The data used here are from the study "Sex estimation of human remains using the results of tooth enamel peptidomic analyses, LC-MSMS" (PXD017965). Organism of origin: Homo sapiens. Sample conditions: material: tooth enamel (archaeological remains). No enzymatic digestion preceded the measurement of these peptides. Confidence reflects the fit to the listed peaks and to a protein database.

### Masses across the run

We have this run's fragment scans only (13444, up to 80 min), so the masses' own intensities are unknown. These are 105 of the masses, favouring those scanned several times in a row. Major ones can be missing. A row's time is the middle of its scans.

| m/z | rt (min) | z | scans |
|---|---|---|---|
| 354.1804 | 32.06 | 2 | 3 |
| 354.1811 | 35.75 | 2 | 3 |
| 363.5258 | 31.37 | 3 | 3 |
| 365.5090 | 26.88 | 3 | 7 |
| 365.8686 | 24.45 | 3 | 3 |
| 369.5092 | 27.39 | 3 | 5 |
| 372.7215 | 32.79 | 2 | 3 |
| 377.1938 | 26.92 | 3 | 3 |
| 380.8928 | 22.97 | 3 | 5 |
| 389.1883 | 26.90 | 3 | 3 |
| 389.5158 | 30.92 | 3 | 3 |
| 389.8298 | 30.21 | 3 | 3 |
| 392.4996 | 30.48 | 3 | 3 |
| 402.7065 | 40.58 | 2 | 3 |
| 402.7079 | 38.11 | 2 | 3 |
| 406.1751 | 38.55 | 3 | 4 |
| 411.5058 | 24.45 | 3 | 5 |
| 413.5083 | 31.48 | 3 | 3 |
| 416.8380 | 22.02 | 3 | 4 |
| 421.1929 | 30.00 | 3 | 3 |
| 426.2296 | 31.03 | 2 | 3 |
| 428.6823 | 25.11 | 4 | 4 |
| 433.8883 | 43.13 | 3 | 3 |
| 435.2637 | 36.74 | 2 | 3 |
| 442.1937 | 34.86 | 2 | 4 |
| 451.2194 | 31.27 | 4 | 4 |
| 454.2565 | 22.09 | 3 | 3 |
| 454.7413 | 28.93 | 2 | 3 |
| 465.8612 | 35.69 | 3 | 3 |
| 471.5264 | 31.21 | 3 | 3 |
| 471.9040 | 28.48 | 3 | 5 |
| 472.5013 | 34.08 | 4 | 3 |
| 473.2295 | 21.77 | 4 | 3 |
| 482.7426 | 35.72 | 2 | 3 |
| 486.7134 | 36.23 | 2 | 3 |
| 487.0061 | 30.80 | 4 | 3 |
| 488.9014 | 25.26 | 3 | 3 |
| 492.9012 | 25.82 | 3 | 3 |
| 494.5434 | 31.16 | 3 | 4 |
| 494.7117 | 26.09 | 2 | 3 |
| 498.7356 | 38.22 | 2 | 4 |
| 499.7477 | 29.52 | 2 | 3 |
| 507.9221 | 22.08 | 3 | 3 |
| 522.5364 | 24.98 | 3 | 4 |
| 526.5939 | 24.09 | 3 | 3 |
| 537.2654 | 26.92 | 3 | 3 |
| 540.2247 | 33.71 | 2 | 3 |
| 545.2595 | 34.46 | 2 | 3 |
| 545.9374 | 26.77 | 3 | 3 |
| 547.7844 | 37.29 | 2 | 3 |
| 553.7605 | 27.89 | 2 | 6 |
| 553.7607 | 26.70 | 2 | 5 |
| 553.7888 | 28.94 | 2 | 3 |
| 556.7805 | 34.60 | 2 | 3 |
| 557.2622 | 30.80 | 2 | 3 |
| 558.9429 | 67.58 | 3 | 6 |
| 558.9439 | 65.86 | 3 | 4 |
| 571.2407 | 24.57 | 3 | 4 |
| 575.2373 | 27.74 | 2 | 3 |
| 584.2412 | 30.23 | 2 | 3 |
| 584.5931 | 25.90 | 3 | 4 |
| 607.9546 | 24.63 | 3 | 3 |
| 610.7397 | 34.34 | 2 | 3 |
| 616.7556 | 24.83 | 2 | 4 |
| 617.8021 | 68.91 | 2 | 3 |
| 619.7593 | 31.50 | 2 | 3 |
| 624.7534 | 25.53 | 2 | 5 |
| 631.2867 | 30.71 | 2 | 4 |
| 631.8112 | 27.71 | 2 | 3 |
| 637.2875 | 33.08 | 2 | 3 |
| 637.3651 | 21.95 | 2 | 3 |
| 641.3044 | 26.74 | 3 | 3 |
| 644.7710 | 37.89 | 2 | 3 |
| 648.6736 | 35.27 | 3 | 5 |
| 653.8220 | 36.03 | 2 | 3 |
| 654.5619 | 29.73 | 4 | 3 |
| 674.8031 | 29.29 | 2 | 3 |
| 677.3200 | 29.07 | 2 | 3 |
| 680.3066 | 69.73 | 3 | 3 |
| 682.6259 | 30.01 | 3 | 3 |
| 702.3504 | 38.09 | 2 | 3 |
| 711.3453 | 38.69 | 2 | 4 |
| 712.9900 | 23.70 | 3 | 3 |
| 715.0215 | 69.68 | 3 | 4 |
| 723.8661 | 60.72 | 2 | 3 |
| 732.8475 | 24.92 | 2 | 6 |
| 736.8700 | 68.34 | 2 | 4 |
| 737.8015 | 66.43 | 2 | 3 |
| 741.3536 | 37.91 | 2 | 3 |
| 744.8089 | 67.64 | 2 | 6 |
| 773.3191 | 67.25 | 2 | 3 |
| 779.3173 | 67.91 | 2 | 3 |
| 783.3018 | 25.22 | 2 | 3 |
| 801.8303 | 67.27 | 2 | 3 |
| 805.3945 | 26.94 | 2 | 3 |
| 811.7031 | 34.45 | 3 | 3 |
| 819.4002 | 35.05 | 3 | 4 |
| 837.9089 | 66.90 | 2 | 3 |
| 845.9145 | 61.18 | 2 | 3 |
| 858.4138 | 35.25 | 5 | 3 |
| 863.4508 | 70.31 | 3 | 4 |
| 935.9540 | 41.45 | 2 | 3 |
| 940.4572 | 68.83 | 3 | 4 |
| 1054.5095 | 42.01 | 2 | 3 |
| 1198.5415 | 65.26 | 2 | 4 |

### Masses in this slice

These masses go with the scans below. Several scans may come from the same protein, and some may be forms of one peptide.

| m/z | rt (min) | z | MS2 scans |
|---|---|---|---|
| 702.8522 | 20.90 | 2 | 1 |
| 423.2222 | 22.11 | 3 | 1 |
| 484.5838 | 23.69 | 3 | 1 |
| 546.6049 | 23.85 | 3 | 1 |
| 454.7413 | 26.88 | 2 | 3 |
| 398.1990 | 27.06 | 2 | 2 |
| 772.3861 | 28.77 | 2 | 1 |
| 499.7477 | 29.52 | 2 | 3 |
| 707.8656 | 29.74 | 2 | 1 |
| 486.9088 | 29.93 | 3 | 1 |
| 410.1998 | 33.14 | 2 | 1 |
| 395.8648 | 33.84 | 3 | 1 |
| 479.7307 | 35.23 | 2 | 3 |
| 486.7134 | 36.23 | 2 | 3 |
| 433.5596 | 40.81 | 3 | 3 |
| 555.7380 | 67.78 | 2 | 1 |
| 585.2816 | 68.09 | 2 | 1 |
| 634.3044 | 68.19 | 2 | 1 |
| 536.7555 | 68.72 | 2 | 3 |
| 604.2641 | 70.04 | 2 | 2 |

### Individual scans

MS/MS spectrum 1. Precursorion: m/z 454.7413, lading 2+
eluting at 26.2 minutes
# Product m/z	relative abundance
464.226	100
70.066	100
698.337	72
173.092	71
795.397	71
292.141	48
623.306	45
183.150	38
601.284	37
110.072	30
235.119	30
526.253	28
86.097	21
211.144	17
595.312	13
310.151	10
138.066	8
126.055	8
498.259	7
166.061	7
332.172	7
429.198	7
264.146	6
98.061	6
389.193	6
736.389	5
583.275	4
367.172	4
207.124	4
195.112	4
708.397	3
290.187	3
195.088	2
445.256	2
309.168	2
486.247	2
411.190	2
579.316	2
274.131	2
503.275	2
Labelled peaks:
imm P: 70.066
imm L/I: 86.097
imm H: 110.072
y2: 173.092
a2: 183.150
int. GH: 195.088
int. PP: 195.112
int. PH-CO: 207.124
b2: 211.144
int. PH: 235.119
b3-H2O: 290.187
y3-H2O: 292.141
y3: 310.151
int. PPH: 332.172
y4: 367.172
int. PHPG: 389.193
int. HPGH: 429.198
b4: 445.256
y5: 464.226
int. PPHPG: 486.247
int. PHPGH: 526.253
y6: 601.284
int. PPHPGH: 623.306
y7: 698.337
a7: 708.397
b7: 736.389
y8: 795.397
Candidate: LPPHPGHPG
Conf.: near certain
Protein: Amelogenin, X isoform (AMELX, Q99217) (or a close relative)

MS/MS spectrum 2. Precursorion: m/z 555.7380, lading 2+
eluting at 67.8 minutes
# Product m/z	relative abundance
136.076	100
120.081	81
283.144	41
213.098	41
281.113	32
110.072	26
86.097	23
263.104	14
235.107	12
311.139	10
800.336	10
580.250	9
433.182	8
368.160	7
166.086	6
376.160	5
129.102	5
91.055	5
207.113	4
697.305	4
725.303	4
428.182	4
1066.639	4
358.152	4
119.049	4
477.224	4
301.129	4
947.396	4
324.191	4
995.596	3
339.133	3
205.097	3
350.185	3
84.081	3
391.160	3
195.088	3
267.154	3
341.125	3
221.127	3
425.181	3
Labelled peaks:
imm H: 110.072
imm F: 120.081
imm Y: 136.076
y2-H2O: 195.088
int. FG: 205.097
y2: 213.098
a2: 283.144
int. YH: 301.129
b2: 311.139
y3-H2O: 358.152
b3: 368.160
y3: 376.160
int. GYFG: 425.181
y4: 433.182
y5: 580.250
y7: 800.336
y8: 947.396
Candidate: YFGYFGYHG
Conf.: near certain
Protein: Enamelin (ENAM, Q9NRM1)

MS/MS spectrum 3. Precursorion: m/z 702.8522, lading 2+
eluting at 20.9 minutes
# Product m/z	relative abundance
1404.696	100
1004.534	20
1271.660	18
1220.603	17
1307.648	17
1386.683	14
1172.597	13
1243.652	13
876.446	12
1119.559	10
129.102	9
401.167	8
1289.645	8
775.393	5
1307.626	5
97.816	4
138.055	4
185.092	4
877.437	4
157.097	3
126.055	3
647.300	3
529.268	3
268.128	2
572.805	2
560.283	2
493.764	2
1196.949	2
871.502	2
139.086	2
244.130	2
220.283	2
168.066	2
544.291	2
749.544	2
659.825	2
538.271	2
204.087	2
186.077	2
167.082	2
Labelled peaks:
a2: 157.097
b2-H2O: 167.082
b2: 185.092
int. DK: 244.130
b3-H2O: 268.128
b4: 401.167
y8-H2O^2: 493.764
b5: 529.268
y9^2: 560.283
y5: 647.300
y6: 775.393
y7: 876.446
y8: 1004.534
y9: 1119.559
b10: 1172.597
y10: 1220.603
b11: 1271.660
y11-H2O: 1289.645
y11: 1307.648
prec: 1404.696
Candidate: PSTDKTKREEVD
Conf.: near certain
Protein: Amelogenin, X isoform (AMELX, Q99217)

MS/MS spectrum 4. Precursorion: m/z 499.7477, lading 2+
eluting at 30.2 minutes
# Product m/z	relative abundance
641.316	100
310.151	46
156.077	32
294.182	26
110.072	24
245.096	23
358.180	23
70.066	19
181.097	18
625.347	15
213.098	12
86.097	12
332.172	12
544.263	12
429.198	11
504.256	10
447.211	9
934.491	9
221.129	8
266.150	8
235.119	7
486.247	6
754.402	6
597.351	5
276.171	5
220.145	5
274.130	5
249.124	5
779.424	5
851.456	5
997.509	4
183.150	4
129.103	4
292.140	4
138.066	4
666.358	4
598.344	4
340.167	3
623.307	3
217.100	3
Labelled peaks:
imm P: 70.066
imm L/I: 86.097
imm H: 110.072
y1-H2O: 138.066
y1: 156.077
b2-CH4SO: 181.097
y2: 213.098
a2: 217.100
int. PH: 235.119
b2: 245.096
y3-H2O: 292.140
b3-CH4SO: 294.182
y3: 310.151
int. PPH: 332.172
b3-H2O: 340.167
b3: 358.180
y4-H2O: 429.198
y4: 447.211
int. PPHPG: 486.247
y5: 544.263
b6-CH4SO: 625.347
y6: 641.316
y7: 754.402
b8-CH4SO: 779.424
y8: 851.456
Candidate: M(+15.99)PLPPHPGH
Conf.: near certain
Protein: Amelogenin, X isoform (AMELX, Q99217) (or a close relative)

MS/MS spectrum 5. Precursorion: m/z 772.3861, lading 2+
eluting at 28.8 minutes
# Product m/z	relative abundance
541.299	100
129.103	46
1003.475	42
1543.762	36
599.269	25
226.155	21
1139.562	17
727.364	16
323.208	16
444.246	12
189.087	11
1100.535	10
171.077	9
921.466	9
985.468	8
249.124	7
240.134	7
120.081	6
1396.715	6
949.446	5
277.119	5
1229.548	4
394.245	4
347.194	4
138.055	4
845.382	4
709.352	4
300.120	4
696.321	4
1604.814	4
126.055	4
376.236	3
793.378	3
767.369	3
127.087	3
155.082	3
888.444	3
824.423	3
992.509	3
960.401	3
Labelled peaks:
imm F: 120.081
int. KP: 226.155
a2: 249.124
b2: 277.119
int. PPK: 323.208
y3: 347.194
int. PPKA: 394.245
y4: 444.246
y5: 541.299
int. PKEED: 599.269
int. PKEEDP: 696.321
b7: 888.444
b8-H2O: 985.468
b8: 1003.475
b9: 1100.535
y10: 1139.562
b12: 1396.715
prec: 1543.762
Candidate: FEKPKEEDPPKAE
Conf.: near certain
Protein: Enamelin (ENAM, Q9NRM1)

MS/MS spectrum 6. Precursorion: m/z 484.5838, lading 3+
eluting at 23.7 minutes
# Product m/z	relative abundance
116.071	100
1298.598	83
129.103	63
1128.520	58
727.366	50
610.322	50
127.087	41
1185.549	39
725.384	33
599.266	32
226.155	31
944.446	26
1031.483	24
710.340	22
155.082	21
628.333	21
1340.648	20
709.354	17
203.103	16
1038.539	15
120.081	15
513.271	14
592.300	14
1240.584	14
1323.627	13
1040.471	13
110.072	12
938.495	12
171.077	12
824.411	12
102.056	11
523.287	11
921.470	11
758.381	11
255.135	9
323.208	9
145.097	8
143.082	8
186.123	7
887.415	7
Labelled peaks:
imm E: 102.056
y1: 116.071
y2: 203.103
b2: 226.155
int. PPK: 323.208
y5-H2O: 513.271
int. PPKAE: 523.287
int. PKEED: 599.266
y6-H2O: 610.322
y6: 628.333
b6-H2O: 709.354
b6-NH3: 710.340
y7: 725.384
b6: 727.366
b7: 824.411
b8: 921.470
Candidate: KPKEEDPPKAESP
Conf.: near certain
Protein: Enamelin (ENAM, Q9NRM1)

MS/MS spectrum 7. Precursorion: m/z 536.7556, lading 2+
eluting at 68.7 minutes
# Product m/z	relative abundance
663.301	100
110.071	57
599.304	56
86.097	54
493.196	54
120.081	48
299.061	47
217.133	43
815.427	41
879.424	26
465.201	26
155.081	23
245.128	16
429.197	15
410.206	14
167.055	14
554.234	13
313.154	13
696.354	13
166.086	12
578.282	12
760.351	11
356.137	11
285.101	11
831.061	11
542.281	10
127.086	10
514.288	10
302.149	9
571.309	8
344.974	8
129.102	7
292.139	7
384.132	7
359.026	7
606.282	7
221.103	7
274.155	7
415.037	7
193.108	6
Labelled peaks:
imm L/I: 86.097
imm H: 110.071
imm F: 120.081
int. GP-CO: 127.086
int. GP: 155.081
y1: 166.086
int. PF-CO: 217.133
b2-CH4SO: 221.103
int. PF: 245.128
b2: 285.101
b3-CH4SO: 292.139
int. GPF: 302.149
y2: 313.154
b3: 356.137
y3: 410.206
b4-CH4SO: 429.197
a4: 465.201
b4: 493.196
b5-CH4SO: 542.281
a5: 578.282
b6-CH4SO: 599.304
b5: 606.282
b6: 663.301
b7-CH4SO: 696.354
b7: 760.351
Candidate: HM(+15.99)AHLGPFF
Conf.: near certain
Protein: Enamelin (ENAM, Q9NRM1)

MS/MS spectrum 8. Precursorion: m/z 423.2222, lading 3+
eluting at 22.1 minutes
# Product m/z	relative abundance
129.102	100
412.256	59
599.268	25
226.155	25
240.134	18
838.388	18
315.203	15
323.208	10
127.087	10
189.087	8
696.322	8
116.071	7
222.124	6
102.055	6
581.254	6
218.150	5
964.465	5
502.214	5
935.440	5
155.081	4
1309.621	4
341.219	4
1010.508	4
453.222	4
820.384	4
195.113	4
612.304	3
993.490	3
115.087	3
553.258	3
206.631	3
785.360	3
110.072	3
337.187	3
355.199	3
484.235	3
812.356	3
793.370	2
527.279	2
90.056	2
Labelled peaks:
y1: 90.056
a1: 102.055
y4^2: 206.631
y2: 218.150
b2-H2O: 240.134
y3: 315.203
int. PPK: 323.208
b3-H2O: 337.187
b3: 355.199
y4: 412.256
int. KEED: 502.214
y5: 527.279
int. PKEED: 599.268
int. PKEEDP: 696.322
y7: 785.360
b7-H2O: 838.388
b8-H2O: 935.440
y9-NH3: 993.490
y9: 1010.508
Candidate: EKPKEEDPPKA
Conf.: near certain
Protein: Enamelin (ENAM, Q9NRM1)

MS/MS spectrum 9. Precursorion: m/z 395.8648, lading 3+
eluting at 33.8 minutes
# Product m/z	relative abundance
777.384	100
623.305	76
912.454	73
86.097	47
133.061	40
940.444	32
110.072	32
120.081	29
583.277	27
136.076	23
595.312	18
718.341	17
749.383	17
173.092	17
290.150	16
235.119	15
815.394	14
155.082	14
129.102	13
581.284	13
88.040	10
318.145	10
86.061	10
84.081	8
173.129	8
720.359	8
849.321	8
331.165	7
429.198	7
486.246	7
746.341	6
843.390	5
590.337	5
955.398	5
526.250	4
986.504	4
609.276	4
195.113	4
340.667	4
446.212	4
Labelled peaks:
imm L/I: 86.097
imm H: 110.072
y1: 133.061
imm Y: 136.076
int. PG: 155.082
b2: 195.113
int. PH: 235.119
int. PGY: 318.145
y9^3: 331.165
int. HPGH: 429.198
int. PGHPG: 446.212
b5: 486.246
int. PHPGH: 526.250
a6: 595.312
int. PGHPGY: 609.276
b6: 623.305
b7: 720.359
a8: 749.383
b8: 777.384
a9: 912.454
b9: 940.444
Candidate: PPHPGHPGYIN
Conf.: near certain
Protein: Amelogenin, X isoform (AMELX, Q99217) (or a close relative)

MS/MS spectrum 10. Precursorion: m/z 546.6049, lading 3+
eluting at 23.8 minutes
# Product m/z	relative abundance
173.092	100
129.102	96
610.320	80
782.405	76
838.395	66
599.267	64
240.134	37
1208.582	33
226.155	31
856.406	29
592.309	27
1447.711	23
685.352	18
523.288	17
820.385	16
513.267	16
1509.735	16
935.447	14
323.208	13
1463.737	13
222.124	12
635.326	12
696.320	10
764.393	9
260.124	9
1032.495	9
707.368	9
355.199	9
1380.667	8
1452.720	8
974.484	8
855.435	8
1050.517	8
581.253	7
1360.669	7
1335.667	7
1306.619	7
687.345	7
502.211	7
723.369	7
Relative to scan 8, this peptide measures about 370.15 Da heavier. Recurring here: that scan's b3. Shifted by that mass: that scan's y3 to 685.352 (y7 here), y4 to 782.405 (y8 here), y9 to 1380.667 (y13 here).
Labelled peaks:
y2: 173.092
int. KP: 226.155
b2-H2O: 240.134
y3: 260.124
int. PPK: 323.208
b3: 355.199
int. PKAES: 513.267
int. PPKAE: 523.288
int. PKEED: 599.267
int. PPKAES: 610.320
y7: 685.352
int. PKEEDP: 696.320
b6-H2O: 723.369
y8-H2O: 764.393
y8: 782.405
b7-H2O: 838.395
b7: 856.406
b8-H2O: 935.447
b9-H2O: 1032.495
b9: 1050.517
b12-H2O: 1360.669
y13: 1380.667
b13-H2O: 1447.711
Candidate: EKPKEEDPPKAESPG
Conf.: near certain
Protein: Enamelin (ENAM, Q9NRM1)

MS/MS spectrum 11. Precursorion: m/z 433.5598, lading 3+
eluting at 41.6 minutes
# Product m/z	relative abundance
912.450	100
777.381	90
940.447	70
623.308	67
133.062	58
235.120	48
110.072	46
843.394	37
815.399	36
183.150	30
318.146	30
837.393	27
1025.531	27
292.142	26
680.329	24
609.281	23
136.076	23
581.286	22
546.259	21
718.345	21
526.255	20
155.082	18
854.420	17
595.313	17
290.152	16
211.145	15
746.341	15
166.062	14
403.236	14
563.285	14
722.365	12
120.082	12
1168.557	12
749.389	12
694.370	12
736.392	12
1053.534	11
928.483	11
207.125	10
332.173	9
Compared with scan 9, the neutral mass is about 113.08 Da heavier. The peaks in common include scan 9's y1. Moved by the same mass: scan 9's b6 to 736.392 (b7 here), b9 to 1053.534 (b10 here).
Labelled peaks:
imm H: 110.072
y1: 133.062
imm Y: 136.076
a2: 183.150
b2: 211.145
int. HPG: 292.142
int. PGY: 318.146
int. PPH: 332.173
int. PHPGH: 526.255
y5-NH3: 546.259
y5: 563.285
int. PGHPGY: 609.281
int. PPHPGH: 623.308
b7: 736.392
y8-NH3: 837.393
y8: 854.420
a10: 1025.531
b10: 1053.534
y11-NH3: 1168.557
Candidate: LPPHPGHPGYIN
Conf.: very likely
Protein: Amelogenin, X isoform (AMELX, Q99217) (or a close relative)

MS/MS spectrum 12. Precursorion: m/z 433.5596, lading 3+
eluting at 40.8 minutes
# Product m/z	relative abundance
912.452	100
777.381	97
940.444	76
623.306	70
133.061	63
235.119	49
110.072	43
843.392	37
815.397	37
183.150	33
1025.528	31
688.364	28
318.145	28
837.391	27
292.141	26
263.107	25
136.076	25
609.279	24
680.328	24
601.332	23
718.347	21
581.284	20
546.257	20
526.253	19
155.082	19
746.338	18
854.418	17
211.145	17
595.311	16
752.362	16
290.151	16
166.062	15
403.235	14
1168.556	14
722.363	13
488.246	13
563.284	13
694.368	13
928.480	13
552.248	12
Same precursor as scan 11. The peaks in common include that scan's b2, y1, y5 and y8.
Labelled peaks:
imm H: 110.072
y1: 133.061
imm Y: 136.076
a2: 183.150
b2: 211.145
int. HPG: 292.141
int. PGY: 318.145
int. PHPGH: 526.253
y5-NH3: 546.257
y5: 563.284
int. PGHPGY: 609.279
int. PPHPGH: 623.306
y8-NH3: 837.391
y8: 854.418
y11-NH3: 1168.556
Candidate: LPPHPGHPGYIN
Conf.: very likely
Protein: Amelogenin, X isoform (AMELX, Q99217) (or a close relative)

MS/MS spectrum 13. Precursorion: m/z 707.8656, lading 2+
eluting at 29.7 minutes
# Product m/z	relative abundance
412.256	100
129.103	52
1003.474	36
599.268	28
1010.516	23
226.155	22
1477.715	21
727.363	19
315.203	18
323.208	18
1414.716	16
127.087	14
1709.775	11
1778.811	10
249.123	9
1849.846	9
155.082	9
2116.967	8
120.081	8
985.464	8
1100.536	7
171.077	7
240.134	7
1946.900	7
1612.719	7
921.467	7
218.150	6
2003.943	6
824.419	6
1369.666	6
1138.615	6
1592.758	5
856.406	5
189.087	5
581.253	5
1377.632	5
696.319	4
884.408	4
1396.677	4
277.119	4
Against scan 5, this peptide measures about 129.04 Da lighter. Shared peaks include that scan's b2, b8 and b9. Moved by the same mass: that scan's y3 to 218.150 (y2 here), y4 to 315.203 (y3 here), y5 to 412.256 (y4 here), y10 to 1010.516 (y9 here).
Labelled peaks:
imm F: 120.081
y2: 218.150
int. KP: 226.155
a2: 249.123
b2: 277.119
y3: 315.203
int. PPK: 323.208
y4: 412.256
int. PKEED: 599.268
int. PKEEDP: 696.319
b8-H2O: 985.464
b8: 1003.474
y9: 1010.516
b9: 1100.536
y10: 1138.615
prec: 1414.716
Candidate: FEKPKEEDPPKA
Conf.: very likely
Protein: Enamelin (ENAM, Q9NRM1)

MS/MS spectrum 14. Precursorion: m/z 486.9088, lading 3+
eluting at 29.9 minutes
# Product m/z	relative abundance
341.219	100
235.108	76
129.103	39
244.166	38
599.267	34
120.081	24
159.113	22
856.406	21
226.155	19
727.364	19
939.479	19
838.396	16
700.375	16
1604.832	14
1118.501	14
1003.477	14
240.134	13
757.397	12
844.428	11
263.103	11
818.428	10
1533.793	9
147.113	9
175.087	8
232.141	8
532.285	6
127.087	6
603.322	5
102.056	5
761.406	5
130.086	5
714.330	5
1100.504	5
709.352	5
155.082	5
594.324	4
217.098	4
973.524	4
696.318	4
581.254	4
Labelled peaks:
imm E: 102.056
imm F: 120.081
y1-H2O: 129.103
y1-NH3: 130.086
y1: 147.113
y2-H2O: 226.155
a2: 235.108
y2: 244.166
b2: 263.103
y3: 341.219
int. PKEED: 599.267
y6-H2O: 696.318
y6: 714.330
y8: 939.479
b8: 1003.477
b9: 1118.501
Candidate: DFEKPKEEDPPK
Conf.: near certain
Protein: Enamelin (ENAM, Q9NRM1)

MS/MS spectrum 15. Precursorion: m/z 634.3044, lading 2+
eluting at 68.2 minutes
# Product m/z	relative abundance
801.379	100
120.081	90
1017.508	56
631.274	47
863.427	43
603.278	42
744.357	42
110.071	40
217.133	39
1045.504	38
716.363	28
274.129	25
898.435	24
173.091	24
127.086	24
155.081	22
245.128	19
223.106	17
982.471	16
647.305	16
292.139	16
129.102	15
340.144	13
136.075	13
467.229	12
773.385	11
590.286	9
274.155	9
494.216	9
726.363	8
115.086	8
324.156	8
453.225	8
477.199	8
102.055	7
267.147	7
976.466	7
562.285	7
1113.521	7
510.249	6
Labelled peaks:
imm H: 110.071
imm F: 120.081
a2: 127.086
b2: 155.081
int. PF-CO: 217.133
y2: 223.106
int. PF: 245.128
b3-H2O: 274.129
b3: 292.139
int. HMA: 340.144
int. MAHL: 453.225
y4: 467.229
int. HMAH: 477.199
b5: 494.216
a6: 603.278
b6: 631.274
a7: 716.363
b7: 744.357
a8: 773.385
b8: 801.379
b9: 898.435
y9: 976.466
a10: 1017.508
b10: 1045.504
y10: 1113.521
Candidate: GPHMAHLGPFFG
Conf.: near certain
Protein: Enamelin (ENAM, Q9NRM1)

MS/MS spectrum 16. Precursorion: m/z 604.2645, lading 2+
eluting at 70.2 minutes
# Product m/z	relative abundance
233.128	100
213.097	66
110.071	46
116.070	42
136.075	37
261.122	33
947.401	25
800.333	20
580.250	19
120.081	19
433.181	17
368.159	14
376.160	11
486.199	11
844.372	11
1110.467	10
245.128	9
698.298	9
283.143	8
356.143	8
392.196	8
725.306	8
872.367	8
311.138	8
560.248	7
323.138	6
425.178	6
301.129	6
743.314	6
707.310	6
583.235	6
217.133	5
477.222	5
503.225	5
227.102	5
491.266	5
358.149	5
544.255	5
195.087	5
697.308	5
Relative to scan 2, this peptide measures about 97.05 Da heavier. Shared peaks include scan 2's y2, y3, y4, y5, y7 and y8.
Labelled peaks:
imm H: 110.071
imm F: 120.081
imm Y: 136.075
y2-H2O: 195.087
y2: 213.097
a2: 233.128
b2: 261.122
int. YF-CO: 283.143
int. YH: 301.129
int. YF: 311.138
y3-H2O: 358.149
int. YFG: 368.159
y3: 376.160
int. GYFG: 425.178
y4: 433.181
y5: 580.250
y6: 743.314
y7: 800.333
y8: 947.401
y9: 1110.467
Candidate: PYFGYFGYHG
Conf.: near certain
Protein: Enamelin (ENAM, Q9NRM1)

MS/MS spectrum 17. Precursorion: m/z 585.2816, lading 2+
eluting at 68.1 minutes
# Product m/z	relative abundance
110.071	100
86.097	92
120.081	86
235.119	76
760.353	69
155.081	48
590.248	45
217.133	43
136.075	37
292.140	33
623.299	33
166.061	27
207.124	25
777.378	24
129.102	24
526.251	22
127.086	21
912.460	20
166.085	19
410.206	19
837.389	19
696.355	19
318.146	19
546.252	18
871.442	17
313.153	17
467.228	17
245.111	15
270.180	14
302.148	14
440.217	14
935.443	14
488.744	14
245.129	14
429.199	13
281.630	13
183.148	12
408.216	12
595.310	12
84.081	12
Compared with scan 7, this peptide measures about 97.05 Da heavier. The peaks in common include scan 7's y1, y2 and y3. Shifted by that mass: that scan's b4 to 590.248 (b5 here), b6 to 760.353 (b7 here).
Labelled peaks:
imm L/I: 86.097
imm H: 110.071
imm F: 120.081
int. GP-CO: 127.086
int. GP: 155.081
y1: 166.085
a2: 207.124
int. PF-CO: 217.133
b2: 235.119
int. PF: 245.129
int. GPF: 302.148
y2: 313.153
y3: 410.206
y4: 467.228
b5-CH4SO: 526.251
b5: 590.248
b7-CH4SO: 696.355
b7: 760.353
y8-CH4SO: 871.442
y8: 935.443
Candidate: PHM(+15.99)AHLGPFF
Conf.: near certain
Protein: Enamelin (ENAM, Q9NRM1)

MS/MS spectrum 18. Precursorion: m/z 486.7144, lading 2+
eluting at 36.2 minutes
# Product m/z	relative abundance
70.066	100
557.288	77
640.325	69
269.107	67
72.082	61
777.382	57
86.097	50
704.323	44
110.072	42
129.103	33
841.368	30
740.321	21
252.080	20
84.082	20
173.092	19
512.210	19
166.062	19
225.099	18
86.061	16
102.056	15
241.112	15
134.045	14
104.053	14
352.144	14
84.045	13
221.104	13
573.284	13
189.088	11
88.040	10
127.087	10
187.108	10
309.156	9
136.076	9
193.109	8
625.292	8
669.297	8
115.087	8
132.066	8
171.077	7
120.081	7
Labelled peaks:
imm P: 70.066
imm M: 104.053
imm H: 110.072
y2: 173.092
a2: 241.112
b2: 269.107
b3-CH4SO: 352.144
y5: 557.288
y6-CH4SO: 640.325
b5: 669.297
y6: 704.323
y7-CH4SO: 777.382
Candidate: MHM(+15.99)PRMPG
Conf.: very likely
Other possibilities: MHMPRM(+15.99)PG (long shot)
The peaks do not settle the modification site.
Protein: Enamelin (ENAM, Q9NRM1)

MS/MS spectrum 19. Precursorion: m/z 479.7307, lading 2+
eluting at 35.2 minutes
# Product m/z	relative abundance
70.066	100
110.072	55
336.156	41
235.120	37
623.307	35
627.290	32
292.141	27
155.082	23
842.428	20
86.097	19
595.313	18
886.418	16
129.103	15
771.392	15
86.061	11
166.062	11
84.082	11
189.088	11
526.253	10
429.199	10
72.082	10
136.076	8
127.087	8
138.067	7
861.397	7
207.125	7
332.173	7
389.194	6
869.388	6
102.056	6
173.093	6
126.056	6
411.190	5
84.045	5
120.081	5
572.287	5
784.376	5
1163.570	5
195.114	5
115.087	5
Labelled peaks:
imm P: 70.066
imm H: 110.072
int. PG-CO: 127.087
imm Y: 136.076
int. PG: 155.082
b2: 195.114
int. PH-CO: 207.125
int. PH: 235.120
int. HPG: 292.141
b3: 332.173
y3: 336.156
b8^2: 389.194
int. HPGH: 429.199
int. PHPGH: 526.253
a6: 595.313
b6: 623.307
y6: 627.290
y8: 861.397
Candidate: PPHPGHPGY
Conf.: very likely
Protein: Amelogenin, X isoform (AMELX, Q99217) (or a close relative)

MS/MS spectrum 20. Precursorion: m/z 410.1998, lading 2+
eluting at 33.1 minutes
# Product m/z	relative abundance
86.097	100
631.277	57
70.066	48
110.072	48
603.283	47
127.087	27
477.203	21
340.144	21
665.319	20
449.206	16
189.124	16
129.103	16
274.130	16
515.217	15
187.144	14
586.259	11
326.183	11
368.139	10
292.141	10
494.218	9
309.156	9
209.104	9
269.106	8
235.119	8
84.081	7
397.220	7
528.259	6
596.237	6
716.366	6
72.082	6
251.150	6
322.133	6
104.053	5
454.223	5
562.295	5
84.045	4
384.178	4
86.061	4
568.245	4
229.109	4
Compared with scan 15, this peptide measures about 448.21 Da lighter. The peaks in common include scan 15's b3, b5 and b6. Shifted by that mass: that scan's y9 to 528.259 (y5 here), y10 to 665.319 (y6 here).
Labelled peaks:
imm P: 70.066
imm L/I: 86.097
imm M: 104.053
imm H: 110.072
a2: 127.087
y2: 189.124
int. AH: 209.104
int. PH: 235.119
int. HL: 251.150
int. HM: 269.106
b3-H2O: 274.130
b3: 292.141
y3: 326.183
int. HMA: 340.144
y4: 397.220
int. HMAH: 477.203
b5: 494.218
y5: 528.259
a6: 603.283
b6: 631.277
y6: 665.319
Candidate: GPHMAHLG
Conf.: near certain
Protein: Enamelin (ENAM, Q9NRM1)

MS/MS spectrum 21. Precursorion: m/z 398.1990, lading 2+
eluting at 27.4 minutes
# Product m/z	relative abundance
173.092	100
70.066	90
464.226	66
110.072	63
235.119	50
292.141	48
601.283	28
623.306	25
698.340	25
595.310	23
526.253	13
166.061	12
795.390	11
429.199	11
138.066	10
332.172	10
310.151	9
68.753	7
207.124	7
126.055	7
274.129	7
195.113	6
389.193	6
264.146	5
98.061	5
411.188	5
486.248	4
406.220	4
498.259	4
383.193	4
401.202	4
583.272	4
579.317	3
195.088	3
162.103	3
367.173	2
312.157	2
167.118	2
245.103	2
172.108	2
Compared with scan 1, this peptide measures about 113.08 Da lighter. The peaks in common include scan 1's y2, y3, y4, y5, y6 and y7. Shifted by that mass: that scan's b4 to 332.172 (b3 here), b7 to 623.306 (b6 here).
Labelled peaks:
imm P: 70.066
imm H: 110.072
a2: 167.118
y2: 173.092
int. GH: 195.088
b2: 195.113
int. PH-CO: 207.124
int. PH: 235.119
y3-H2O: 292.141
y3: 310.151
b6^2: 312.157
b3: 332.172
y4: 367.173
prec-H2O^2: 389.193
int. HPGH: 429.199
y5: 464.226
b5: 486.248
int. PHPGH: 526.253
a6: 595.310
y6: 601.283
b6: 623.306
y7: 698.340
prec: 795.390
Candidate: PPHPGHPG
Conf.: near certain
Protein: Amelogenin, X isoform (AMELX, Q99217) (or a close relative)

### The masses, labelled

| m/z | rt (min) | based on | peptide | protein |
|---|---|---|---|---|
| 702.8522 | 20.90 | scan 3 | PSTDKTKREEVD | AMELX |
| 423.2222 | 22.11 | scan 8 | EKPKEEDPPKA | ENAM |
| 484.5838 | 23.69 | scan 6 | KPKEEDPPKAESP | ENAM |
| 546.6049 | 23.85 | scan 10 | EKPKEEDPPKAESPG | ENAM |
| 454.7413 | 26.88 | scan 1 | LPPHPGHPG | AMELX (or a close relative) |
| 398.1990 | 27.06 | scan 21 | PPHPGHPG | AMELX (or a close relative) |
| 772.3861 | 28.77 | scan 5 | FEKPKEEDPPKAE | ENAM |
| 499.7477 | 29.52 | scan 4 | M(+15.99)PLPPHPGH | AMELX (or a close relative) |
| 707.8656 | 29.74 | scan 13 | FEKPKEEDPPKA | ENAM |
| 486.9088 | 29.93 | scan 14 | DFEKPKEEDPPK | ENAM |
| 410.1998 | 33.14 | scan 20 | GPHMAHLG | ENAM |
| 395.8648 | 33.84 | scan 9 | PPHPGHPGYIN | AMELX (or a close relative) |
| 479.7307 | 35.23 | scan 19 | PPHPGHPGY | AMELX (or a close relative) |
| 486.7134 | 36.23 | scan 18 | MHM(+15.99)PRMPG (site uncertain) | ENAM |
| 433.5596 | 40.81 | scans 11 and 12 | LPPHPGHPGYIN | AMELX (or a close relative) |
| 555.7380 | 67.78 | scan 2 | YFGYFGYHG | ENAM |
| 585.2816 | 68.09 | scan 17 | PHM(+15.99)AHLGPFF | ENAM |
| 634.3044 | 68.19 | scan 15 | GPHMAHLGPFFG | ENAM |
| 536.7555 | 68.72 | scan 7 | HM(+15.99)AHLGPFF | ENAM |
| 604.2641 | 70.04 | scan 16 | PYFGYFGYHG | ENAM |

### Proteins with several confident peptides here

- Scans 1, 3, 4, 9, 11, 12, 19 and 21: 7 peptides of Amelogenin, X isoform (AMELX, Q99217). These scans cover residues 17-30 and 180-191 of its 191 residues. 6 of the peptides could also come from a close relative.
- Scans 2, 5, 6, 7, 8, 10, 13, 14, 15, 16, 17, 18 and 20: 13 peptides of Enamelin (ENAM, Q9NRM1). These scans cover residues 42-49, 68-79, 198-207 and 223-239 of its 1142 residues.